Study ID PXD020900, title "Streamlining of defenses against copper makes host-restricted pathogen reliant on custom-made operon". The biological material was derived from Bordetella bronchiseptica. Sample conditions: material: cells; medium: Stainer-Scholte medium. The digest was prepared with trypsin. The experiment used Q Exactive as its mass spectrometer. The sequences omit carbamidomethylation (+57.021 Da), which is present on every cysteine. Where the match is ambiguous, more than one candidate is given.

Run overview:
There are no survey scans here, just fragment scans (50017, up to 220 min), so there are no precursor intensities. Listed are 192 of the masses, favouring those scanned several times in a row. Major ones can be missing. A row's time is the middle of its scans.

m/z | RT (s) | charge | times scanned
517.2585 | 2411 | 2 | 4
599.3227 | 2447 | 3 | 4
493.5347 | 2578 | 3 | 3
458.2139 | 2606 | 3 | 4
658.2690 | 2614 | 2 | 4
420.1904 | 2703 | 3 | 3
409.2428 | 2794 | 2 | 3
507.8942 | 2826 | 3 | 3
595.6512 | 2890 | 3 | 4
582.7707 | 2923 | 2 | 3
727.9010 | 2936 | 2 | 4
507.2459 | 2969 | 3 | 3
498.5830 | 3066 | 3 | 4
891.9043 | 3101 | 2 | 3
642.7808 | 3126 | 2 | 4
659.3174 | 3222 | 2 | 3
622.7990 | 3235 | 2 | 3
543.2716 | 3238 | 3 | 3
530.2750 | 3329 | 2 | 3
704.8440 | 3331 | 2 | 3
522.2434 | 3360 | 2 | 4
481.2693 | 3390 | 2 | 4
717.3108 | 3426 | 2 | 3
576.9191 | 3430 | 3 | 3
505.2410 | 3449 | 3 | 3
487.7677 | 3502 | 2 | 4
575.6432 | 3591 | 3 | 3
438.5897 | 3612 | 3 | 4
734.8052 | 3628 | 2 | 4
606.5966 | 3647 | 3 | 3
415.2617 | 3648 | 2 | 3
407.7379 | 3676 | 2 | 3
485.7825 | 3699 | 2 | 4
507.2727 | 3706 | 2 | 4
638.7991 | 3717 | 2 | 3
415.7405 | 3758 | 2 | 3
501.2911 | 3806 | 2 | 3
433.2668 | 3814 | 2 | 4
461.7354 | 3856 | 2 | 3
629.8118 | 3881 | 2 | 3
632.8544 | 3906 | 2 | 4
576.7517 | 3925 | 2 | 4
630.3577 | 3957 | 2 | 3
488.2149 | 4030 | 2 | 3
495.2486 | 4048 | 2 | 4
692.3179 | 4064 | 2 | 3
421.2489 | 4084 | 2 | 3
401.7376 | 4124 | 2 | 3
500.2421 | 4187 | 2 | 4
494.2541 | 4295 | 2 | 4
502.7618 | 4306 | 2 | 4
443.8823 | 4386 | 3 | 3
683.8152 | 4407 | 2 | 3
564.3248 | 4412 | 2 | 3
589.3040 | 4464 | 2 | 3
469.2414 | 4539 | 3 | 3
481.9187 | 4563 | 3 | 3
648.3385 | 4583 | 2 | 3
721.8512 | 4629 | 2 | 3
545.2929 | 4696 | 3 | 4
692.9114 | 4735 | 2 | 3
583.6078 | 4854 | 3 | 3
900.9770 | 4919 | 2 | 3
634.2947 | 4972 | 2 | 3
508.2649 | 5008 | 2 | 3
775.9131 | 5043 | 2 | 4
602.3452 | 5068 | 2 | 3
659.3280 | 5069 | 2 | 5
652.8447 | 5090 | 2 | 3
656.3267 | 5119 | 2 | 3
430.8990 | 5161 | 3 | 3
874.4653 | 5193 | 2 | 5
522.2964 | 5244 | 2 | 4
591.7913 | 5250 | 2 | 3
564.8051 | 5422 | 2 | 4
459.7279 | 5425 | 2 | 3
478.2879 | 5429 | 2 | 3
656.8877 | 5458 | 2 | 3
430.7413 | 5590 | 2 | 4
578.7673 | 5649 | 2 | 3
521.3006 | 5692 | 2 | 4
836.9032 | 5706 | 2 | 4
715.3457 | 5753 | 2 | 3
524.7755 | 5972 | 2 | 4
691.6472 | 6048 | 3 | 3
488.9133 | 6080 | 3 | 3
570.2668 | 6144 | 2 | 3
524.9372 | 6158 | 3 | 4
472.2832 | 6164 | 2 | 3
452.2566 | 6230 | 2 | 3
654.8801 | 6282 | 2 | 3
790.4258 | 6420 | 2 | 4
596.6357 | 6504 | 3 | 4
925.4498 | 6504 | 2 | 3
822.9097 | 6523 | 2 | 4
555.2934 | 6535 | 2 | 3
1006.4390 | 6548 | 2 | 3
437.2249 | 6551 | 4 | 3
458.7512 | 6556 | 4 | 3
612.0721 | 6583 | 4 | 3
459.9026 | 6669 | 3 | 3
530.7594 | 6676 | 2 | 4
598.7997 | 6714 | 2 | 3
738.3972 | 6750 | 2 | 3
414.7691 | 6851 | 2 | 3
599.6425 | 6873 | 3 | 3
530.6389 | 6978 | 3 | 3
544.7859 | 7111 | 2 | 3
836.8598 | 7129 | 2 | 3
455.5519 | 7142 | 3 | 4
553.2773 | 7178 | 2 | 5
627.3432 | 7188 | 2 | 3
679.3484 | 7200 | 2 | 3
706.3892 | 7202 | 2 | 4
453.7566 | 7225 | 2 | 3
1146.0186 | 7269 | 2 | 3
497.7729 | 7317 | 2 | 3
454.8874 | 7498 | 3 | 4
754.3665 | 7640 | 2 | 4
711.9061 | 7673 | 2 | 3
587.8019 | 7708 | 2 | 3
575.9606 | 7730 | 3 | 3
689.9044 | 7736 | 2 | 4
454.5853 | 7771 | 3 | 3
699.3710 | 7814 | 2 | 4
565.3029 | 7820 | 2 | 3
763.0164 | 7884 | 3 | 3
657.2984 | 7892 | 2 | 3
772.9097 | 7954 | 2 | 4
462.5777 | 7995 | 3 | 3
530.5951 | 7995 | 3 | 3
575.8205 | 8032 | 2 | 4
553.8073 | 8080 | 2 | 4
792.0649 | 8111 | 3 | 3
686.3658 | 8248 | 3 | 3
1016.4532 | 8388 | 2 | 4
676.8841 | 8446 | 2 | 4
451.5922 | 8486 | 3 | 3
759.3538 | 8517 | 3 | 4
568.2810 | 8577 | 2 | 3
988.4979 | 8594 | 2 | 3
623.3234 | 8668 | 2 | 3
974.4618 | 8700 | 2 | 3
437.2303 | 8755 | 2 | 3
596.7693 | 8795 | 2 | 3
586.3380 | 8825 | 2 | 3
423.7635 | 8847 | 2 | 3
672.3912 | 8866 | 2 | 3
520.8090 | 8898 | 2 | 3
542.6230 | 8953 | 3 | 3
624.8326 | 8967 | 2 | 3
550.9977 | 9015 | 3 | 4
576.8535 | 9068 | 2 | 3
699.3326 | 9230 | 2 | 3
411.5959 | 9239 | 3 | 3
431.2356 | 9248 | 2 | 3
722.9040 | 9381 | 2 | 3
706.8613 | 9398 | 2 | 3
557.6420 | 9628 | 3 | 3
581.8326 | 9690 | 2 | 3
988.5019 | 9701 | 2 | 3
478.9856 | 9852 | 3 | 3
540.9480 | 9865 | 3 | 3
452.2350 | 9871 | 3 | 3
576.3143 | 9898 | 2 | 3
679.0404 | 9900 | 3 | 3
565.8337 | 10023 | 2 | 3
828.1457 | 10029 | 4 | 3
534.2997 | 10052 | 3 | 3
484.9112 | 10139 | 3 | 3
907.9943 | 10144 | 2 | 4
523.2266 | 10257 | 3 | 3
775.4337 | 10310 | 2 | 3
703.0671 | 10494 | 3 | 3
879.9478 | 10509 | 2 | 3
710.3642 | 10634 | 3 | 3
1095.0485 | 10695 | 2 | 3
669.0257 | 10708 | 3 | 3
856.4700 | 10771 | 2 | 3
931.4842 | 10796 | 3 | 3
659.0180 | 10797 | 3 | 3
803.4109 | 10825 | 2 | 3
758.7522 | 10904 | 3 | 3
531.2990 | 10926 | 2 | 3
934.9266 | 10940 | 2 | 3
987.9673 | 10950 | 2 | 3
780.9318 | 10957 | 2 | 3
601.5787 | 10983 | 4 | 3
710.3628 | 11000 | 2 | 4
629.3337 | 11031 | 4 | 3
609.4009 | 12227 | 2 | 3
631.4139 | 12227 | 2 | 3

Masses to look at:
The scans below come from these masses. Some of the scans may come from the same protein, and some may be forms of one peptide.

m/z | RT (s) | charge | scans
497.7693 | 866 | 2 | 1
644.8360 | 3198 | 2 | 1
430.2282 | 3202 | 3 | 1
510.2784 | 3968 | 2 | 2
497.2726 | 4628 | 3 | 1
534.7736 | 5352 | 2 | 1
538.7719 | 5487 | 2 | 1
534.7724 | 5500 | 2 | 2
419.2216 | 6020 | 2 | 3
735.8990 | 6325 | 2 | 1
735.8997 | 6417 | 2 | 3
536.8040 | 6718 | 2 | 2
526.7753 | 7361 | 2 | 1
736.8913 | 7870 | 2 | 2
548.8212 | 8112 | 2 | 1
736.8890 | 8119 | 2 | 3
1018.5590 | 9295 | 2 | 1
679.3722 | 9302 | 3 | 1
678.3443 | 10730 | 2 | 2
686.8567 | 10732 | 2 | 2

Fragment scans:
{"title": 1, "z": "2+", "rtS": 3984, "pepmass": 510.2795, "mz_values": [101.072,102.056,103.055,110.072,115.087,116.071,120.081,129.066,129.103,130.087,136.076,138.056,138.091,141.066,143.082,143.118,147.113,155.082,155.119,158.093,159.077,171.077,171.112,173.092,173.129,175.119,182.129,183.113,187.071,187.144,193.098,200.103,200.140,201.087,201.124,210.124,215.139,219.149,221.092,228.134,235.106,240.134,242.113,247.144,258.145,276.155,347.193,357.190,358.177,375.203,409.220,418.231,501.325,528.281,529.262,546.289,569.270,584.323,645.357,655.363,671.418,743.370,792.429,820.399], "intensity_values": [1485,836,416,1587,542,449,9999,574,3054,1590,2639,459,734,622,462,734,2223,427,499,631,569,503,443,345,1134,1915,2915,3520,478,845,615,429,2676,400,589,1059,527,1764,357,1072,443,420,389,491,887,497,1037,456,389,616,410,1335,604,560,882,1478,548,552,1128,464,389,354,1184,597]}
Identified fragments: imm F = 120.081 | y1-18 = 129.103 | a2 = 200.140 | y1 = 147.113 | int. VF-28 = 219.149 | y1-17 = 130.087 | a1 = 101.072 | y5 = 546.289 | y4 = 418.231 | y7 = 792.429 | y6 = 645.357 | b2 = 228.134 | b2-18 = 210.124 | y3 = 347.193 | y2-18 = 258.145 | y5-17 = 529.262 | imm E = 102.056 | b3 = 375.203 | y5-18 = 528.281 | b5-18 = 584.323 | int. AA-28 = 115.087 | y2 = 276.155 | int. VF = 247.144 | b6-18 = 655.363 | int. AA = 143.082 | b3-18 = 357.190 | int. QA = 200.103 | int. AE = 201.087 | b3-17 = 358.177 | int. AE-28 = 173.092
Sequences that fit:
1. QVFVQAAEK, probability 99%
From: Probable parvulin-type peptidyl-prolyl cis-trans isomerase (BB3803, Q7WCX5)

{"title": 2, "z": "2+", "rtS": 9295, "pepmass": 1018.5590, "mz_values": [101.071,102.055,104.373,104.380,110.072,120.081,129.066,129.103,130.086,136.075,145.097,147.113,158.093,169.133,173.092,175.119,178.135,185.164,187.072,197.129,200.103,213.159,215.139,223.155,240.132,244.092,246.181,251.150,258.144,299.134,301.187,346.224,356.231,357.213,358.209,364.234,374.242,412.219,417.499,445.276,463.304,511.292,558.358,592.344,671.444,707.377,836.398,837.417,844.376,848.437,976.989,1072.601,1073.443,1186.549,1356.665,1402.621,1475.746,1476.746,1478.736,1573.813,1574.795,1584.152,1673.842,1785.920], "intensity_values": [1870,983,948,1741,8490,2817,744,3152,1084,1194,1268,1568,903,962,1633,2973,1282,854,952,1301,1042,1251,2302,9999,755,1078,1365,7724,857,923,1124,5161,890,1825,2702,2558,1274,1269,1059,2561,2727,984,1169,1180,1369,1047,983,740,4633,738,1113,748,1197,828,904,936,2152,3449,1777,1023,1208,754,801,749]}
Identified fragments: a2 = 223.155 | imm H = 110.072 | b2 = 251.150 | b3-18 = 346.224 | y1-18 = 129.103 | b4 = 463.304 | y4 = 445.276 | b3 = 364.234 | imm Q = 101.071 | y3-17 = 357.213 | b13 = 1478.736 | int. TA = 173.092 | y1 = 147.113 | y6 = 671.444 | y2 = 246.181 | y3 = 374.242 | int. TA-28 = 145.097 | int. LV = 213.159 | b14-17 = 1574.795 | b5 = 592.344 | y5 = 558.358 | int. KTA = 301.187 | y1-17 = 130.086 | b6 = 707.377 | int. AQ = 200.103 | y14 = 1573.813 | imm E = 102.055 | y3-18 = 356.231 | int. EK = 258.144 | int. LV-28 = 185.164 | int. EK-18 = 240.132 | y10 = 1072.601
Sequences that fit:
1. HILVEDEKTANDLLAQVK, probability 99%
From: Probable parvulin-type peptidyl-prolyl cis-trans isomerase (BB3803, Q7WCX5)

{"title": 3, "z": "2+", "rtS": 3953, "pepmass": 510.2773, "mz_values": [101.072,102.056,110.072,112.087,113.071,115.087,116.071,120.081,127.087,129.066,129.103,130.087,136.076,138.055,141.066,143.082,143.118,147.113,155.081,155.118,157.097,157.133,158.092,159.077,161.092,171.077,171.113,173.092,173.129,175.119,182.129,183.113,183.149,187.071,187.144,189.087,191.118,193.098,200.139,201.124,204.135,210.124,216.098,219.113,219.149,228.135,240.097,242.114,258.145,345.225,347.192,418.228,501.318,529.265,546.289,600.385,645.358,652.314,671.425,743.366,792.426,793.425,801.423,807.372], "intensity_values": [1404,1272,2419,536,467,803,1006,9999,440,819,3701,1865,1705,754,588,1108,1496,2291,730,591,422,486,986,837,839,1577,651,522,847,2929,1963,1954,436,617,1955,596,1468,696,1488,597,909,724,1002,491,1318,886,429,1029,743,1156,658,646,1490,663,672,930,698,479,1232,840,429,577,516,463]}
Same precursor as scan 1. Shared peaks include that scan's b2, y1, y3, y4, y5, y6 and y7.
Identified fragments: imm F = 120.081 | y1-18 = 129.103 | y1 = 147.113 | y1-17 = 130.087 | a2 = 200.139 | a1 = 101.072 | imm E = 102.056 | b2 = 228.135 | y2-18 = 258.145 | b2-18 = 210.124 | y6 = 645.358 | y5 = 546.289 | y5-17 = 529.265 | y3 = 347.192 | y4 = 418.228 | y7 = 792.426
Sequences that fit:
1. QVFVQAAEK, probability 99%
From: Probable parvulin-type peptidyl-prolyl cis-trans isomerase (BB3803, Q7WCX5)

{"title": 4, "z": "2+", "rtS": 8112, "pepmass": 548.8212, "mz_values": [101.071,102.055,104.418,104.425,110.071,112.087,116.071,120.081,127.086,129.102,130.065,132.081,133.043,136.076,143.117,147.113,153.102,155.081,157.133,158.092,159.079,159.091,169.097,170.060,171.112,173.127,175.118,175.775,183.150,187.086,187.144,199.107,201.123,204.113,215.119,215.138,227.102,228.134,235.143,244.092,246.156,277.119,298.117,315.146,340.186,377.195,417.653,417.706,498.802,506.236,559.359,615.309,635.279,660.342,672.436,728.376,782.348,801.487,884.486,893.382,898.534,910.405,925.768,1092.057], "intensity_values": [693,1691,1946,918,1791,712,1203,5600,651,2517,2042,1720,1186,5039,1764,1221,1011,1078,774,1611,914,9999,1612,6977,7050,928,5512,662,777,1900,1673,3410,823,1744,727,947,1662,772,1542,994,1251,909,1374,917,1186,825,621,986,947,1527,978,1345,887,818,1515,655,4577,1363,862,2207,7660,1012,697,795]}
Identified fragments: y8 = 898.534 | a2 = 171.112 | y1 = 175.118 | b2 = 199.107 | imm E = 102.055 | y1-17 = 158.092 | y6 = 672.436 | y7 = 801.487 | int. PEL = 340.186 | y5 = 559.359 | imm R-17 = 112.087
Sequences that fit:
1. TPPELVTALR, probability 99%
From: Methyltransferase domain protein (L490_4278, A0ABR4RHK8)
Apparently also in the isolation window: WQFEEMAR, charge 2, m/z 548.75; its peaks: y2 = 246.156 | b2 = 315.146 | y3 = 377.195 | y4 = 506.236 | y5 = 635.279 | y6 = 782.348 | y7 = 910.405

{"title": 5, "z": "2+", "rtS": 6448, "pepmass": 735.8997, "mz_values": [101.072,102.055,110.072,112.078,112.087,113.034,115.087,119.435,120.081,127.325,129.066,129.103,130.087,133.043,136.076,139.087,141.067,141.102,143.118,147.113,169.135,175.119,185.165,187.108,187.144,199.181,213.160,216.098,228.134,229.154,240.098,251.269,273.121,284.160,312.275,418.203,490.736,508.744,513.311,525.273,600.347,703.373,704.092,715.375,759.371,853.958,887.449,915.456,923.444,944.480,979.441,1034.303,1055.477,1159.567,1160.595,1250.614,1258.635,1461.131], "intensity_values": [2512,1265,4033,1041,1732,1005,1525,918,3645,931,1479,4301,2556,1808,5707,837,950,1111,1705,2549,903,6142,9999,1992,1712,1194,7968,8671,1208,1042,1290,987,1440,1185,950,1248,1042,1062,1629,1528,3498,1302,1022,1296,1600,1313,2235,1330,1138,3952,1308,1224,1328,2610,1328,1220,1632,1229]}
Identified fragments: a2 = 185.165 | b2 = 213.160 | y1 = 175.119 | y9 = 944.480 | y5 = 600.347 | y11 = 1159.567 | imm Q = 101.072 | y8 = 887.449 | imm R-17 = 112.087 | y12 = 1258.635 | y4 = 513.311 | int. SQG = 273.121 | y6 = 715.375
Sequences that fit:
1. LVVSQGATDSPQLR, probability 99%
From: Probable parvulin-type peptidyl-prolyl cis-trans isomerase (BB3803, Q7WCX5)

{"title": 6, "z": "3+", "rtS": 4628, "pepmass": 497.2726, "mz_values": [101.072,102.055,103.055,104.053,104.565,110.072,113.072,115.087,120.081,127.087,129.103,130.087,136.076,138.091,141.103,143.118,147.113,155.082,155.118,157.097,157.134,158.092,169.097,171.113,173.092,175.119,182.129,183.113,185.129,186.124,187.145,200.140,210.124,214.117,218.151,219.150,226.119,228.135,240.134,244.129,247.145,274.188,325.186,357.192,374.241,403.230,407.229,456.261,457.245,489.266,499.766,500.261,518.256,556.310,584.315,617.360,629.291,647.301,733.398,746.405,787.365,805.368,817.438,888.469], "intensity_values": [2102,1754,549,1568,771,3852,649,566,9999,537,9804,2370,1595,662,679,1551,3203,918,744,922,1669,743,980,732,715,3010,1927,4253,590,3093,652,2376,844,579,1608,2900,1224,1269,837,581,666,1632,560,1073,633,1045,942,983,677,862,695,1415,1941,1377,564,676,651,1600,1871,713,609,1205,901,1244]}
Relative to scan 1, this peptide measures about 470.25 Da heavier. Recurring here: scan 1's b2 and y1. Moved by the same mass: that scan's y2 to 746.405 (y7 here), y3 to 817.438 (y8 here), y4 to 888.469 (y9 here).
Identified fragments: imm F = 120.081 | y1-18 = 129.103 | y1 = 147.113 | a2 = 200.140 | y1-17 = 130.087 | a1 = 101.072 | imm E = 102.055 | y2 = 218.151 | y10-17^2+ = 500.261 | b2 = 228.135 | y9 = 888.469 | b3-18 = 357.192 | b4-18 = 456.261 | y8 = 817.438 | y5 = 489.266 | b2-18 = 210.124 | y7 = 746.405 | y10-18^2+ = 499.766 | b4-17 = 457.245 | y6 = 617.360 | y4 = 374.241 | b5-18 = 584.315
Sequences that fit:
1. QVFVQAAEKDGVAK, probability 99%
From: Probable parvulin-type peptidyl-prolyl cis-trans isomerase (BB3803, Q7WCX5)
Apparently also in the isolation window: NVKDVMGTEDEVR, charge 3, m/z 497.91; its peaks: y1 = 175.119 | b2 = 214.117 | y2 = 274.188 | y3 = 403.230 | y4 = 518.256 | b5 = 556.310 | y5 = 647.301 | y7 = 805.368

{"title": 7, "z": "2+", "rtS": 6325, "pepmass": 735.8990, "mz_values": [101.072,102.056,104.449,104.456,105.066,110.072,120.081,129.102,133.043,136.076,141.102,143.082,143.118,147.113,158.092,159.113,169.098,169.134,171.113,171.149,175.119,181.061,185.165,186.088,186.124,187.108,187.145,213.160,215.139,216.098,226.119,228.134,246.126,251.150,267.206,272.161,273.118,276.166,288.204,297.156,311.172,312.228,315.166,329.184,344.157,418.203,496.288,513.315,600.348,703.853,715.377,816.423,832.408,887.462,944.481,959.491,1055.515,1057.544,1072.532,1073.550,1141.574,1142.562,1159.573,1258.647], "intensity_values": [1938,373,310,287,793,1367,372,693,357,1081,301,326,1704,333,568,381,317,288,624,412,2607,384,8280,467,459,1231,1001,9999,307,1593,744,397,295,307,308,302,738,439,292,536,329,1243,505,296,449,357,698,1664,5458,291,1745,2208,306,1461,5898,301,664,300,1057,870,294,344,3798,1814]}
The same precursor as scan 5, but 2 min earlier. The peaks in common include scan 5's y1, y4, y5, y6, y8, y9, y11 and y12.
Identified fragments: b2 = 213.160 | a2 = 185.165 | y9 = 944.481 | y5 = 600.348 | y11 = 1159.573 | y1 = 175.119 | y7 = 816.423 | imm Q = 101.072 | y12 = 1258.647 | y6 = 715.377 | y4 = 513.315 | int. SQ = 216.098 | y8 = 887.462 | b3 = 312.228 | int. VS = 187.108 | y10 = 1072.532 | int. PQ = 226.119 | int. SQG = 273.118 | y4-17 = 496.288 | y10-17 = 1055.515 | y1-17 = 158.092 | int. VSQ-18 = 297.156 | int. VSQ = 315.166 | int. QG = 186.088 | int. SQGA = 344.157 | int. VS-28 = 159.113 | int. VS-18 = 169.098 | y2 = 288.204
Sequences that fit:
1. LVVSQGATDSPQLR, probability 99%
From: Probable parvulin-type peptidyl-prolyl cis-trans isomerase (BB3803, Q7WCX5)

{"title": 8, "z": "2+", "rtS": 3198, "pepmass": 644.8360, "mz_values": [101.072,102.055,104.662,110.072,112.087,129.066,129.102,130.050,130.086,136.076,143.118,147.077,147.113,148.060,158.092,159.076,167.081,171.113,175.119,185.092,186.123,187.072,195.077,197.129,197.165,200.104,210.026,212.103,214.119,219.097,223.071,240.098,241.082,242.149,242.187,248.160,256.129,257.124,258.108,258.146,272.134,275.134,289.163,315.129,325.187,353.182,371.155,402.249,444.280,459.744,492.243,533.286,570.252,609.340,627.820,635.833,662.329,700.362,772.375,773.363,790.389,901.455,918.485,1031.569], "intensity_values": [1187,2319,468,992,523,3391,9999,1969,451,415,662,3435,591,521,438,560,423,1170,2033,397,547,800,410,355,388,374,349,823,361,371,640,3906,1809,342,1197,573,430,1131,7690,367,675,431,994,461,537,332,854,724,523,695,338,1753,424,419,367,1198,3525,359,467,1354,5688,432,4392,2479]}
Identified fragments: b2 = 258.108 | y6 = 790.389 | y7 = 918.485 | b2-18 = 240.098 | y5 = 662.329 | y8 = 1031.569 | a1 = 102.055 | y1 = 175.119 | b2-17 = 241.082 | y4 = 533.286 | y6-17 = 773.363 | precursor-18^2+ = 635.833 | int. IK = 242.187 | imm Q = 101.072 | y2 = 289.163 | y3 = 402.249 | y7^2+ = 459.744 | y2-17 = 272.134 | imm R-17 = 112.087 | y6-18 = 772.375 | y1-17 = 158.092 | y7-17 = 901.455 | b5-18 = 609.340 | int. QI = 242.149 | b8-17^2+ = 492.243 | b3-18 = 353.182
Sequences that fit:
1. EQIKQEMINR, probability 99%
From: Probable parvulin-type peptidyl-prolyl cis-trans isomerase (BB3803, Q7WCX5)

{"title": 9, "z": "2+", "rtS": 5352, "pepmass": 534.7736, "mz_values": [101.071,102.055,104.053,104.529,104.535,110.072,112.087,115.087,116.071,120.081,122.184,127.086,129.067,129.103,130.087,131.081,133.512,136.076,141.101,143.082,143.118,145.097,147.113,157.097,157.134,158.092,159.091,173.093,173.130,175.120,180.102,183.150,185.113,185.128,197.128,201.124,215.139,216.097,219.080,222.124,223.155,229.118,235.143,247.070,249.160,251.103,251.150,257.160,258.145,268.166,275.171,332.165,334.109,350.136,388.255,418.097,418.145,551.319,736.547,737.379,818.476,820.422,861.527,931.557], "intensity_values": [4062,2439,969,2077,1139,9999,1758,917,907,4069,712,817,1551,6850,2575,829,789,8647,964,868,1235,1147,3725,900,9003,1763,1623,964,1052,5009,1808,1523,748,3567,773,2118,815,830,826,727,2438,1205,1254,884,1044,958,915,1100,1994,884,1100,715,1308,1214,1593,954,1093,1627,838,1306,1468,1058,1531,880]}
Identified fragments: a2 = 157.134 | imm Y = 136.076 | y1-18 = 129.103 | imm Q = 101.071 | y1 = 147.113 | b2 = 185.128 | y1-17 = 130.087 | y2-17 = 258.145 | y4 = 551.319 | y3 = 388.255 | int. M[+15.9949]AD = 334.109 | y6 = 737.379 | int. ADY = 350.136 | y2-18 = 257.160 | y2 = 275.171 | y7-64 = 820.422 | imm M = 104.053 | b3-64 = 268.166 | b3 = 332.165
Sequences that fit:
1. ALM[+15.9949]ADYLQK, probability 99%
From: Probable parvulin-type peptidyl-prolyl cis-trans isomerase (BB3803, Q7WCX5)

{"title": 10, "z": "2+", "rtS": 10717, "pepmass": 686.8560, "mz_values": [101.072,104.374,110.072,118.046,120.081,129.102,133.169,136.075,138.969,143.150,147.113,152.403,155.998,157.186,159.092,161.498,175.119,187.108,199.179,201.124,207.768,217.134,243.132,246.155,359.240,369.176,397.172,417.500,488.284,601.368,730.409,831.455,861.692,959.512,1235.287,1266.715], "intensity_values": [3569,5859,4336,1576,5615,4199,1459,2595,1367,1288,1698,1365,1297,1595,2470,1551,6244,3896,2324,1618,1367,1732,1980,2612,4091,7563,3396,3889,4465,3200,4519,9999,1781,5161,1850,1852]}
Identified fragments: y7 = 831.455 | y1 = 175.119 | y8 = 959.512 | y6 = 730.409 | y4 = 488.284 | y3 = 359.240 | a1 = 101.072 | b4-17 = 397.172 | y5 = 601.368 | y2 = 246.155 | int. EI = 243.132
Sequences that fit:
1. QADVQTEIELAR, probability 99%
From: Probable parvulin-type peptidyl-prolyl cis-trans isomerase (BB3803, Q7WCX5)

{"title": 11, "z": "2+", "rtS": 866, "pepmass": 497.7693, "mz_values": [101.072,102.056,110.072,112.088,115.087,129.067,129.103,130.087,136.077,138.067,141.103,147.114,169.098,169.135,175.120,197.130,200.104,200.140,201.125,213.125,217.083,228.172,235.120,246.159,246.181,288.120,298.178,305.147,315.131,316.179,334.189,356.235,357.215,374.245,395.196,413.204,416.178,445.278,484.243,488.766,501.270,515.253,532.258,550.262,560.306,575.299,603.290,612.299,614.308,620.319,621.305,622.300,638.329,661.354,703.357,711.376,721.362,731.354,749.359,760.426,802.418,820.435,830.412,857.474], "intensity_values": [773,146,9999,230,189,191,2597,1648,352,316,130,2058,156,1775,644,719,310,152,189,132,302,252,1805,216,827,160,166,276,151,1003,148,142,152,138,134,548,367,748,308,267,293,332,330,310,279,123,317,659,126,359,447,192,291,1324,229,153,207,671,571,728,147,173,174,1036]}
Identified fragments: imm H = 110.072 | y1-18 = 129.103 | y1 = 147.114 | b2 = 235.120 | int. PV-28 = 169.135 | y1-17 = 130.087 | y6 = 661.354 | y8 = 857.474 | b3-18 = 316.179 | y2 = 246.181 | imm Q = 101.072 | y4 = 445.278 | y7 = 760.426 | int. PV = 197.130 | b7-18 = 731.354 | int. PVTDAQ = 612.299 | b7 = 749.359 | int. PVTD = 413.204 | b6 = 621.305 | int. TDAQ = 416.178 | b5-18 = 532.258 | b6-18 = 603.290 | b5 = 550.262 | int. AQ = 200.104 | int. PVTDA = 484.243 | int. TD = 217.083 | y5 = 560.306 | precursor-18^2+ = 488.766 | y2-18 = 228.172 | a7 = 721.362 | int. VT = 201.125 | b8-18 = 830.412 | int. PVT = 298.178 | int. TDA = 288.120 | y3-17 = 357.215 | int. DAQ = 315.131 | b3 = 334.189 | y3 = 374.245
Sequences that fit:
1. HPVTDAQVK, probability 99%
From: Probable parvulin-type peptidyl-prolyl cis-trans isomerase (BB3803, Q7WCX5)

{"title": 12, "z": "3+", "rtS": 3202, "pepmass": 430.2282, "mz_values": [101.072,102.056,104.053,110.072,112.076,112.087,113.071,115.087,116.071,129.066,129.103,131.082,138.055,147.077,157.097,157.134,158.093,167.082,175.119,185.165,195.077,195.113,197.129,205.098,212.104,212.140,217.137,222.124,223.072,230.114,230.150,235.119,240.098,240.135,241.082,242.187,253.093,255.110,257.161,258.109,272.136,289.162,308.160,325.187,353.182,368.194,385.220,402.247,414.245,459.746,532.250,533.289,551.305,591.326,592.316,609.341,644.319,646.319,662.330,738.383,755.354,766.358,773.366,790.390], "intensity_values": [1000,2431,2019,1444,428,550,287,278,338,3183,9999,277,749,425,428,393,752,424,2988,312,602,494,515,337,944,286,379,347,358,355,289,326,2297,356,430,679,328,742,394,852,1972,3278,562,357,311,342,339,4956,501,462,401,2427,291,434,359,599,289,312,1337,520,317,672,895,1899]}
The same neutral mass as scan 8, in a different charge state and at about the same time. The peaks in common include that scan's b2, y1, y2, y3, y4, y5, y6 and y7^2+.
Identified fragments: y3 = 402.247 | y2 = 289.162 | y1 = 175.119 | a1 = 102.056 | y4 = 533.289 | b2-18 = 240.098 | imm M = 104.053 | y2-17 = 272.136 | y6 = 790.390 | y5 = 662.330 | imm Q = 101.072 | y6-17 = 773.366 | b2 = 258.109 | y1-17 = 158.093 | int. IK = 242.187 | b5-18 = 609.341 | imm R-17 = 112.087 | b6-18 = 738.383 | y7^2+ = 459.746 | b2-17 = 241.082 | int. KQ = 257.161 | a2 = 230.114 | y3-17 = 385.220 | b3-18 = 353.182 | y5-18 = 644.319
Sequences that fit:
1. EQIKQEMINR, probability 99%
From: Probable parvulin-type peptidyl-prolyl cis-trans isomerase (BB3803, Q7WCX5)

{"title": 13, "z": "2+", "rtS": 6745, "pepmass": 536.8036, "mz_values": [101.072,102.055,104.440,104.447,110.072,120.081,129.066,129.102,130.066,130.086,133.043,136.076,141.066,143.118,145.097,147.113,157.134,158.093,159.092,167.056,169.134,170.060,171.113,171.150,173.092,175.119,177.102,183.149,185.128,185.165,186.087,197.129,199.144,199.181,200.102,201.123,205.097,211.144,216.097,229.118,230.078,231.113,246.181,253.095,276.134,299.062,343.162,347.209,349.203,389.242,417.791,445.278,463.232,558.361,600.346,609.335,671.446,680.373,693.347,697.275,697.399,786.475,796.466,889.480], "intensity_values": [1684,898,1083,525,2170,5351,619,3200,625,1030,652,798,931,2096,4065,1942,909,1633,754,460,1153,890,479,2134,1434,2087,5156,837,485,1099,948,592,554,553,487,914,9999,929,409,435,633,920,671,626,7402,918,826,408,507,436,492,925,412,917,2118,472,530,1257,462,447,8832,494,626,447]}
Compared with scan 2, the neutral mass is about 963.51 Da lighter. Shared peaks include scan 2's y1, y2, y4, y5 and y6.
Identified fragments: a2 = 145.097 | y1-18 = 129.102 | y1 = 147.113 | imm Q = 101.072 | b2 = 173.092 | y1-17 = 130.086 | y4 = 445.278 | y5 = 558.361 | y2 = 246.181 | y6 = 671.446 | y7 = 786.475
Sequences that fit:
1. TANDLLAQVK, probability 90%
From: Probable parvulin-type peptidyl-prolyl cis-trans isomerase (BB3803, Q7WCX5)

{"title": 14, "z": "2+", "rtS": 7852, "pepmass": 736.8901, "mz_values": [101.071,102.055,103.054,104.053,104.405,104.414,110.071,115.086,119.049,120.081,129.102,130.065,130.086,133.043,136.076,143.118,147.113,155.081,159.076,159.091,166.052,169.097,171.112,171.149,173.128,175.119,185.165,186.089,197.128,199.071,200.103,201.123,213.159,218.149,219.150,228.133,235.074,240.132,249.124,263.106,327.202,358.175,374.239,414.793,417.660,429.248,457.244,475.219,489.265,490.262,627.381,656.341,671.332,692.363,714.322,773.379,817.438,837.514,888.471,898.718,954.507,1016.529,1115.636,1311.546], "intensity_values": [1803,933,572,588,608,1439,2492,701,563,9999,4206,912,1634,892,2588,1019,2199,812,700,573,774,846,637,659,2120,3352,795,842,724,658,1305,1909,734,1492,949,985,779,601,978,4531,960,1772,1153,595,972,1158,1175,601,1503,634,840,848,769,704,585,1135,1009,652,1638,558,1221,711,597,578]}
Relative to scan 6, the neutral mass is about 17.03 Da lighter. Recurring here: that scan's y1, y2, y4, y5, y8 and y9.
Identified fragments: imm F = 120.081 | y1-18 = 129.102 | y1 = 147.113 | y2-17 = 201.123 | imm Q = 101.071 | b3 = 358.175 | y9 = 888.471 | y1-17 = 130.086 | y5 = 489.265 | y2 = 218.149 | b4 = 457.244 | a4 = 429.248 | y4 = 374.239 | y8 = 817.438 | int. GVA = 228.133 | imm E = 102.055 | b6 = 656.341 | y10 = 1016.529
Sequences that fit:
1. [-17.0265]-QVFVQAAEKDGVAK, probability 99%
From: Probable parvulin-type peptidyl-prolyl cis-trans isomerase (BB3803, Q7WCX5)

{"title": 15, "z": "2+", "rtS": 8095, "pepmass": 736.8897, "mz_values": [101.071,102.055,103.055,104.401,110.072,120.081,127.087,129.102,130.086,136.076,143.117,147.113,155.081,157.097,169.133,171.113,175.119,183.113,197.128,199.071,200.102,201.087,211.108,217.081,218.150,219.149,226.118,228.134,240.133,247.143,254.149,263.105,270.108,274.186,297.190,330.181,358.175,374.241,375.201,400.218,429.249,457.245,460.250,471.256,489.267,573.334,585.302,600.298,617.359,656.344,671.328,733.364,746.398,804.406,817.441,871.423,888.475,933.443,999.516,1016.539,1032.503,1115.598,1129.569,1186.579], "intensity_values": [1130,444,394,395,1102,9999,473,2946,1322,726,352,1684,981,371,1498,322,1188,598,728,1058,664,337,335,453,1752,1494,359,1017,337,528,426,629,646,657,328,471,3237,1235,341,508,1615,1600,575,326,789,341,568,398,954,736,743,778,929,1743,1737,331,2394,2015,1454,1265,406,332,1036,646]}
The same precursor as scan 14, but 4 min later. The peaks in common include that scan's b6, y1, y2, y4, y5, y8, y9 and y10.
Identified fragments: imm F = 120.081 | b3 = 358.175 | y1-18 = 129.102 | y9 = 888.475 | y2 = 218.150 | y8 = 817.441 | y1 = 147.113 | a4 = 429.249 | b4 = 457.245 | int. VF-28 = 219.149 | y10-17 = 999.516 | y1-17 = 130.086 | y10 = 1016.539 | y4 = 374.241 | imm Q = 101.071 | int. VQ = 228.134 | y6 = 617.359 | y7 = 746.398 | y5 = 489.267 | b6 = 656.344 | int. QA = 200.102 | a2 = 183.113 | b5 = 585.302 | int. VF = 247.143 | y8-18^2+ = 400.218 | a3 = 330.181 | imm E = 102.055 | int. GV = 157.097 | int. VA-28 = 143.117 | int. FVQ = 375.201 | int. AE = 201.087 | b2 = 211.108 | y11 = 1115.598 | y5-18 = 471.256 | int. VA = 171.113
Sequences that fit:
1. [-17.0265]-QVFVQAAEKDGVAK, probability 99%
From: Probable parvulin-type peptidyl-prolyl cis-trans isomerase (BB3803, Q7WCX5)

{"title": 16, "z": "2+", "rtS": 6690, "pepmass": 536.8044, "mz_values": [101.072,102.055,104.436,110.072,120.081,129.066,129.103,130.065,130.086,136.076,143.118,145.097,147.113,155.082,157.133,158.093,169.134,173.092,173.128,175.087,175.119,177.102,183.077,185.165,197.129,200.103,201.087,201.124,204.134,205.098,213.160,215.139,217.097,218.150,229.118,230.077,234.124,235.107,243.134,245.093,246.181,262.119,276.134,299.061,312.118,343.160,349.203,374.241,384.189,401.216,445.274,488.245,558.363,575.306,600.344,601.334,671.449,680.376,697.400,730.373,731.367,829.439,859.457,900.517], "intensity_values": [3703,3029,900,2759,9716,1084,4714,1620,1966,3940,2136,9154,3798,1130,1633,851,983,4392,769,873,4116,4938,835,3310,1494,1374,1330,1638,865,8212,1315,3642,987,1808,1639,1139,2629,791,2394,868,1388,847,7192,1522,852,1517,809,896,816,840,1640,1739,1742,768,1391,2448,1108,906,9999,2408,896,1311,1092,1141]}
Same precursor as scan 13. Shared peaks include scan 13's b2, y1, y2, y4, y5 and y6.
Identified fragments: a2 = 145.097 | y1-18 = 129.103 | b2 = 173.092 | y1 = 147.113 | imm Q = 101.072 | y1-17 = 130.086 | y5 = 558.363 | y4 = 445.274 | y2 = 246.181 | y8 = 900.517 | b2-18 = 155.082 | y6 = 671.449 | y3 = 374.241
Sequences that fit:
1. TANDLLAQVK, probability 99%
From: Probable parvulin-type peptidyl-prolyl cis-trans isomerase (BB3803, Q7WCX5)

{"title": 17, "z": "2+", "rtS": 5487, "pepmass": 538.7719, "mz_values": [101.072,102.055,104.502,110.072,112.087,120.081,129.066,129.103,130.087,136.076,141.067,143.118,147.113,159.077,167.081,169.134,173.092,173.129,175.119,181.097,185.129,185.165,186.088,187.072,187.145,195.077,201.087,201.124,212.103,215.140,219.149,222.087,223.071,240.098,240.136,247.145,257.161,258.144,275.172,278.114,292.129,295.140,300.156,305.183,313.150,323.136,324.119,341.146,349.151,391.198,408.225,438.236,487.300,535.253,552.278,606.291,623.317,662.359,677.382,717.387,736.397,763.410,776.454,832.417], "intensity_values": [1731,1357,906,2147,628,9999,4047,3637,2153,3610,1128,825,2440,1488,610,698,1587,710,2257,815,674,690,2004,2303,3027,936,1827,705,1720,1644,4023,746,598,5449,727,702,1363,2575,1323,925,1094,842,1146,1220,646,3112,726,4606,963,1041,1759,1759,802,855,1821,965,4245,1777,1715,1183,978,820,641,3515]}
Identified fragments: b2 = 240.098 | b3 = 341.146 | y5 = 623.317 | y1-18 = 129.103 | imm Y = 136.076 | b3-18 = 323.136 | y2-17 = 258.144 | y1 = 147.113 | y1-17 = 130.087 | y4 = 552.278 | y3 = 438.236 | imm Q = 101.072 | a2 = 212.103 | y2-18 = 257.161 | y2 = 275.172 | y6 = 736.397 | y5-17 = 606.291 | int. ANY = 349.151 | y4-17 = 535.253 | b2-18 = 222.087 | b3-17 = 324.119 | a3 = 313.150 | b2-17 = 223.071
Sequences that fit:
1. [-17.0265]-QQTLANYQK, probability 99%
From: Probable parvulin-type peptidyl-prolyl cis-trans isomerase (BB3803, Q7WCX5)

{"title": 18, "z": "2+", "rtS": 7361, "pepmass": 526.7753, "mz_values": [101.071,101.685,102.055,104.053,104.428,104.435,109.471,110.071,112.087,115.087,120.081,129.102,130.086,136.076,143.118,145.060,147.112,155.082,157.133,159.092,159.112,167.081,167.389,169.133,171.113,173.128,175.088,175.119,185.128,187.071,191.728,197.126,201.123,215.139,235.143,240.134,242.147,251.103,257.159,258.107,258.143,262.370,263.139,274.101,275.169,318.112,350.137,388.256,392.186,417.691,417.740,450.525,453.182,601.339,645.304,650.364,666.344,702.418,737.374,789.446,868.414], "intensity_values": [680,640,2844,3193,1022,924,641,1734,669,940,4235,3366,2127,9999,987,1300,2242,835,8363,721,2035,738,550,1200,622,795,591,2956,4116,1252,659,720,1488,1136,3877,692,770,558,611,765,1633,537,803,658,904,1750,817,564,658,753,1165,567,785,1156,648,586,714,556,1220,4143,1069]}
Against scan 9, this peptide measures about 16.00 Da lighter. The peaks in common include that scan's b2, y1, y2, y3 and y6.
Identified fragments: imm Y = 136.076 | a2 = 157.133 | b2 = 185.128 | y1-18 = 129.102 | imm M = 104.053 | y1 = 147.112 | y1-17 = 130.086 | int. MAD = 318.112 | y2-17 = 258.143 | y6 = 737.374 | y7 = 868.414 | y2 = 275.169 | int. ADY = 350.137 | y5 = 666.344 | imm Q = 101.071 | y2-18 = 257.159 | y3 = 388.256
Sequences that fit:
1. ALMADYLQK, probability 99%
From: Probable parvulin-type peptidyl-prolyl cis-trans isomerase (BB3803, Q7WCX5)

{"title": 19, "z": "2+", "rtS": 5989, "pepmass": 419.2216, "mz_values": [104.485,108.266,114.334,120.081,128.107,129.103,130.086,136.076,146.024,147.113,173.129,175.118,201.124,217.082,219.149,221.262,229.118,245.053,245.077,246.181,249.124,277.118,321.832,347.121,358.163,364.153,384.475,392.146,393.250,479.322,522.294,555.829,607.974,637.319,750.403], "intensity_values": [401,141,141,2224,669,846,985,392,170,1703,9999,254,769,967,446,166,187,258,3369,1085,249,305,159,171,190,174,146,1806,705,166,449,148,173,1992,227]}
Identified fragments: a2 = 173.129 | int. DE = 245.077 | imm F = 120.081 | y5 = 637.319 | int. DEF = 392.146 | y1 = 147.113 | y2 = 246.181 | y1-17 = 130.086 | int. DE-28 = 217.082 | y1-18 = 129.103 | b2 = 201.124 | y3 = 393.250 | y4 = 522.294 | int. EF = 277.118 | int. EF-28 = 249.124 | y6 = 750.403 | int. LDE = 358.163 | int. LD = 229.118
Sequences that fit:
1. SLDEFVK, probability 99%
From: Probable parvulin-type peptidyl-prolyl cis-trans isomerase (BB3803, Q7WCX5)

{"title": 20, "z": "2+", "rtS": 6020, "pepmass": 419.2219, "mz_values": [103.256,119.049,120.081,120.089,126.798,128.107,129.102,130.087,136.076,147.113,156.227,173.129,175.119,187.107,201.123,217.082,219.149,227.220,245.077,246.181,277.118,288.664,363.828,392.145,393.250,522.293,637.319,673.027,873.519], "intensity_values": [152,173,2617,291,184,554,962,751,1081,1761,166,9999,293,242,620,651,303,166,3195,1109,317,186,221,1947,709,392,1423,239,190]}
Same precursor as scan 19. The peaks in common include that scan's b2, y1, y2, y3, y4 and y5.
Identified fragments: a2 = 173.129 | int. DE = 245.077 | imm F = 120.081 | int. DEF = 392.145 | y1 = 147.113 | y5 = 637.319 | y2 = 246.181 | y1-18 = 129.102 | y1-17 = 130.087 | y3 = 393.250 | int. DE-28 = 217.082 | b2 = 201.123 | y4 = 522.293 | int. EF = 277.118
Sequences that fit:
1. SLDEFVK, probability 99%
From: Probable parvulin-type peptidyl-prolyl cis-trans isomerase (BB3803, Q7WCX5)

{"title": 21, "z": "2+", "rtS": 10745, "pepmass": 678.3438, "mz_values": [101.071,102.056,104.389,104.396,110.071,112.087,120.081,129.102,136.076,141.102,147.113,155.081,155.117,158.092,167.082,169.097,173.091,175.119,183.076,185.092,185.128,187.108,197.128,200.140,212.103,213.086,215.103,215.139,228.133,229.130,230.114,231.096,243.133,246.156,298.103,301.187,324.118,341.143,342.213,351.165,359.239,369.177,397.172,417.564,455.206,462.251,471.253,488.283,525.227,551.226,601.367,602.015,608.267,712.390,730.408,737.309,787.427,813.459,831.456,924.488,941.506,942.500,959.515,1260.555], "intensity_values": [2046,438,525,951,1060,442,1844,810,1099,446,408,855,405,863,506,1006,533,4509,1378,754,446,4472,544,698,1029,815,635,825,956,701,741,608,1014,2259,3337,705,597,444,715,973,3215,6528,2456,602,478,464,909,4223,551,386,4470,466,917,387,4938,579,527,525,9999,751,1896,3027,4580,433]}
Compared with scan 10, this peptide measures about 17.02 Da lighter. Recurring here: that scan's y1, y2, y3, y4, y5, y6, y7 and y8.
Identified fragments: y7 = 831.456 | a4 = 369.177 | y6 = 730.408 | y8 = 959.515 | y1 = 175.119 | int. DV-28 = 187.108 | y5 = 601.367 | y4 = 488.283 | b3 = 298.103 | y3 = 359.239 | b4 = 397.172 | y2 = 246.156 | imm Q = 101.071 | y8-18 = 941.506 | b2 = 183.076 | int. QT-18 = 212.103 | int. EI = 243.133 | int. VQ = 228.133 | b6-18 = 608.267 | y4-17 = 471.253 | y1-17 = 158.092 | a2 = 155.081 | int. EI-28 = 215.139 | int. TE-18 = 213.086 | int. QT = 230.114 | y3-17 = 342.213 | y2-17 = 229.130 | int. VQ-28 = 200.140 | int. DV = 215.103 | int. TE = 231.096 | b7-18 = 737.309 | b5 = 525.227 | int. LA = 185.128 | imm R-17 = 112.087 | imm E = 102.056
Sequences that fit:
1. [-17.0265]-QADVQTEIELAR, probability 99%
From: Probable parvulin-type peptidyl-prolyl cis-trans isomerase (BB3803, Q7WCX5)

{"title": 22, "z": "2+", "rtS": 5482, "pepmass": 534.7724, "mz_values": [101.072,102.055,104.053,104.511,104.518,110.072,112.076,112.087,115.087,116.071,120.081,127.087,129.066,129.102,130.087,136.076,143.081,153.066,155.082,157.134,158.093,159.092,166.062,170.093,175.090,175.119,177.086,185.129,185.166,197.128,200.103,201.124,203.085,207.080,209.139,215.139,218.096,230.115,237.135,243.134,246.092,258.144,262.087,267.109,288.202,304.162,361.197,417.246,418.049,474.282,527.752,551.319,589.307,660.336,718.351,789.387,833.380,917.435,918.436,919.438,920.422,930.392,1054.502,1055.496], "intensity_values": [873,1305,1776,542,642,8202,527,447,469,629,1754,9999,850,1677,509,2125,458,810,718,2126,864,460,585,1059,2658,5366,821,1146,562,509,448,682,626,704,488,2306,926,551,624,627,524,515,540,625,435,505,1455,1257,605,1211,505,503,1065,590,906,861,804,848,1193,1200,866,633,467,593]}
Identified fragments: a2 = 157.134 | imm Y = 136.076 | imm M = 104.053 | y1-18 = 129.102 | b2 = 185.129 | imm Q = 101.072 | y2-17 = 258.144 | y1-17 = 130.087 | y4 = 551.319
Sequences that fit:
1. ALM[+15.9949]ADYLQK, probability 90%
From: Probable parvulin-type peptidyl-prolyl cis-trans isomerase (BB3803, Q7WCX5)
Apparently also in the isolation window: M[+15.9949]SDEDIWR, charge 2, m/z 534.23; its peaks: y1 = 175.119 | y2 = 361.197 | y3 = 474.282 | y4 = 589.307 | y5 = 718.351 | y6 = 833.380

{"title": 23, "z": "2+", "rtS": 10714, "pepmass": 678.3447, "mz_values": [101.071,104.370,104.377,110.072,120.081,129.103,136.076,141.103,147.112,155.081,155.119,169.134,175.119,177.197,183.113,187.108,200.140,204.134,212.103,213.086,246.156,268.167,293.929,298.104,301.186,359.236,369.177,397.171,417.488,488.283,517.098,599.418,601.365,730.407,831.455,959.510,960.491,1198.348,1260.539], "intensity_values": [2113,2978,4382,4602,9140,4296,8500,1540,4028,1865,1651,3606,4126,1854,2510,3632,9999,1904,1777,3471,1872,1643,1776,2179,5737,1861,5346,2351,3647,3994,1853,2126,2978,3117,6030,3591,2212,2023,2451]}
The same precursor as scan 21. The peaks in common include scan 21's y1, y2, y3, y4, y5, y6, y7 and y8.
Identified fragments: y7 = 831.455 | a4 = 369.177 | y1 = 175.119 | y4 = 488.283 | y8 = 959.510 | y6 = 730.407 | y5 = 601.365 | b4 = 397.171 | b3 = 298.104 | imm Q = 101.071 | y2 = 246.156 | a2 = 155.081 | y3 = 359.236
Sequences that fit:
1. [-17.0265]-QADVQTEIELAR, probability 99%
From: Probable parvulin-type peptidyl-prolyl cis-trans isomerase (BB3803, Q7WCX5)

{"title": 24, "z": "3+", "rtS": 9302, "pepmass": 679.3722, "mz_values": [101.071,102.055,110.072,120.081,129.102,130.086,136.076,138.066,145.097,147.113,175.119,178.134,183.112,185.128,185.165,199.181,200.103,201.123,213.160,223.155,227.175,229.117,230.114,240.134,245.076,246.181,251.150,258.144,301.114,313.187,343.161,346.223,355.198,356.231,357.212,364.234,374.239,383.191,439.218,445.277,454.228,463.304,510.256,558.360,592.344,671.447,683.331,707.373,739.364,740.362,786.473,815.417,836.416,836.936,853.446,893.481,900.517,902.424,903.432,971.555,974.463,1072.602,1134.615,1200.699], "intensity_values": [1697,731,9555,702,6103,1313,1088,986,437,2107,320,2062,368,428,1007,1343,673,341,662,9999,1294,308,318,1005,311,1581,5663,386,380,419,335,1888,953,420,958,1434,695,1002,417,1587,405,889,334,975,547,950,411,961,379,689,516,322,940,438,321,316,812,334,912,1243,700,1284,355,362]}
Same neutral mass as scan 2, at another charge and at about the same time. Recurring here: that scan's b6, y1, y2, y3, y4, y5, y6 and y10.
Identified fragments: a2 = 223.155 | imm H = 110.072 | y1-18 = 129.102 | b2 = 251.150 | y1 = 147.113 | b3-18 = 346.223 | imm Q = 101.071 | y4 = 445.277 | y2 = 246.181 | b3 = 364.234 | int. IL-28 = 199.181 | y1-17 = 130.086 | int. IL = 227.175 | y10 = 1072.602 | y9 = 971.555 | int. LV-28 = 185.165 | int. EK-18 = 240.134 | y5 = 558.360 | b6 = 707.373 | y3-17 = 357.212 | y6 = 671.447 | b7 = 836.416 | b4 = 463.304 | y8 = 900.517 | imm E = 102.055 | y3 = 374.239 | int. AQ = 200.103 | int. LV = 213.160 | b5 = 592.344 | y7 = 786.473 | y15^2+ = 836.936 | int. LA = 185.128 | y3-18 = 356.231 | int. LAQ = 313.187 | b12^2+ = 683.331 | int. EK = 258.144 | int. AND = 301.114 | y11 = 1200.699 | int. VE-28 = 201.123 | int. NDL = 343.161 | y16^2+ = 893.481 | int. ED = 245.076 | int. VE = 229.117
Sequences that fit:
1. HILVEDEKTANDLLAQVK, probability 99%
From: Probable parvulin-type peptidyl-prolyl cis-trans isomerase (BB3803, Q7WCX5)

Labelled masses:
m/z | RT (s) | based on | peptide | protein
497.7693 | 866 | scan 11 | HPVTDAQVK | BB3803
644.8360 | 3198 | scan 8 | EQIKQEMINR | BB3803
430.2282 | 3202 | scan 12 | EQIKQEMINR | BB3803
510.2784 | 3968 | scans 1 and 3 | QVFVQAAEK | BB3803
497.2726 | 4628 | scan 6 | QVFVQAAEKDGVAK | BB3803
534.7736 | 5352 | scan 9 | ALM[+15.9949]ADYLQK | BB3803
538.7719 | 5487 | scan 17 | [-17.0265]-QQTLANYQK | BB3803
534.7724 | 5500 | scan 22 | ALM[+15.9949]ADYLQK | BB3803
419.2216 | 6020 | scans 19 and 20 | SLDEFVK | BB3803
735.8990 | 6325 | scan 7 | LVVSQGATDSPQLR | BB3803
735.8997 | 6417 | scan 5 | LVVSQGATDSPQLR | BB3803
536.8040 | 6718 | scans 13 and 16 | TANDLLAQVK | BB3803
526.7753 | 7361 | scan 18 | ALMADYLQK | BB3803
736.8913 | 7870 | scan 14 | [-17.0265]-QVFVQAAEKDGVAK | BB3803
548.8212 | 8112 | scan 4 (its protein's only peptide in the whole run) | TPPELVTALR | Methyltransferase domain protein (A0ABR4RHK8) (rests on one peptide)
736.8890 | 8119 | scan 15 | [-17.0265]-QVFVQAAEKDGVAK | BB3803
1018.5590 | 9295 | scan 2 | HILVEDEKTANDLLAQVK | BB3803
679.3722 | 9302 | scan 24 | HILVEDEKTANDLLAQVK | BB3803
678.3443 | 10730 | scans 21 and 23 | [-17.0265]-QADVQTEIELAR | BB3803
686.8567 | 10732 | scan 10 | QADVQTEIELAR | BB3803

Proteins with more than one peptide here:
- Scans 1, 2, 3, 5, 6, 7, 8, 9, 10, 11, 12, 13, 14, 15, 16, 17, 18, 19, 20, 21, 22, 23 and 24: 11 peptides of Probable parvulin-type peptidyl-prolyl cis-trans isomerase (BB3803, Q7WCX5). These scans cover residues 34-90, 97-114, 134-151 and 241-249 of its 258 residues.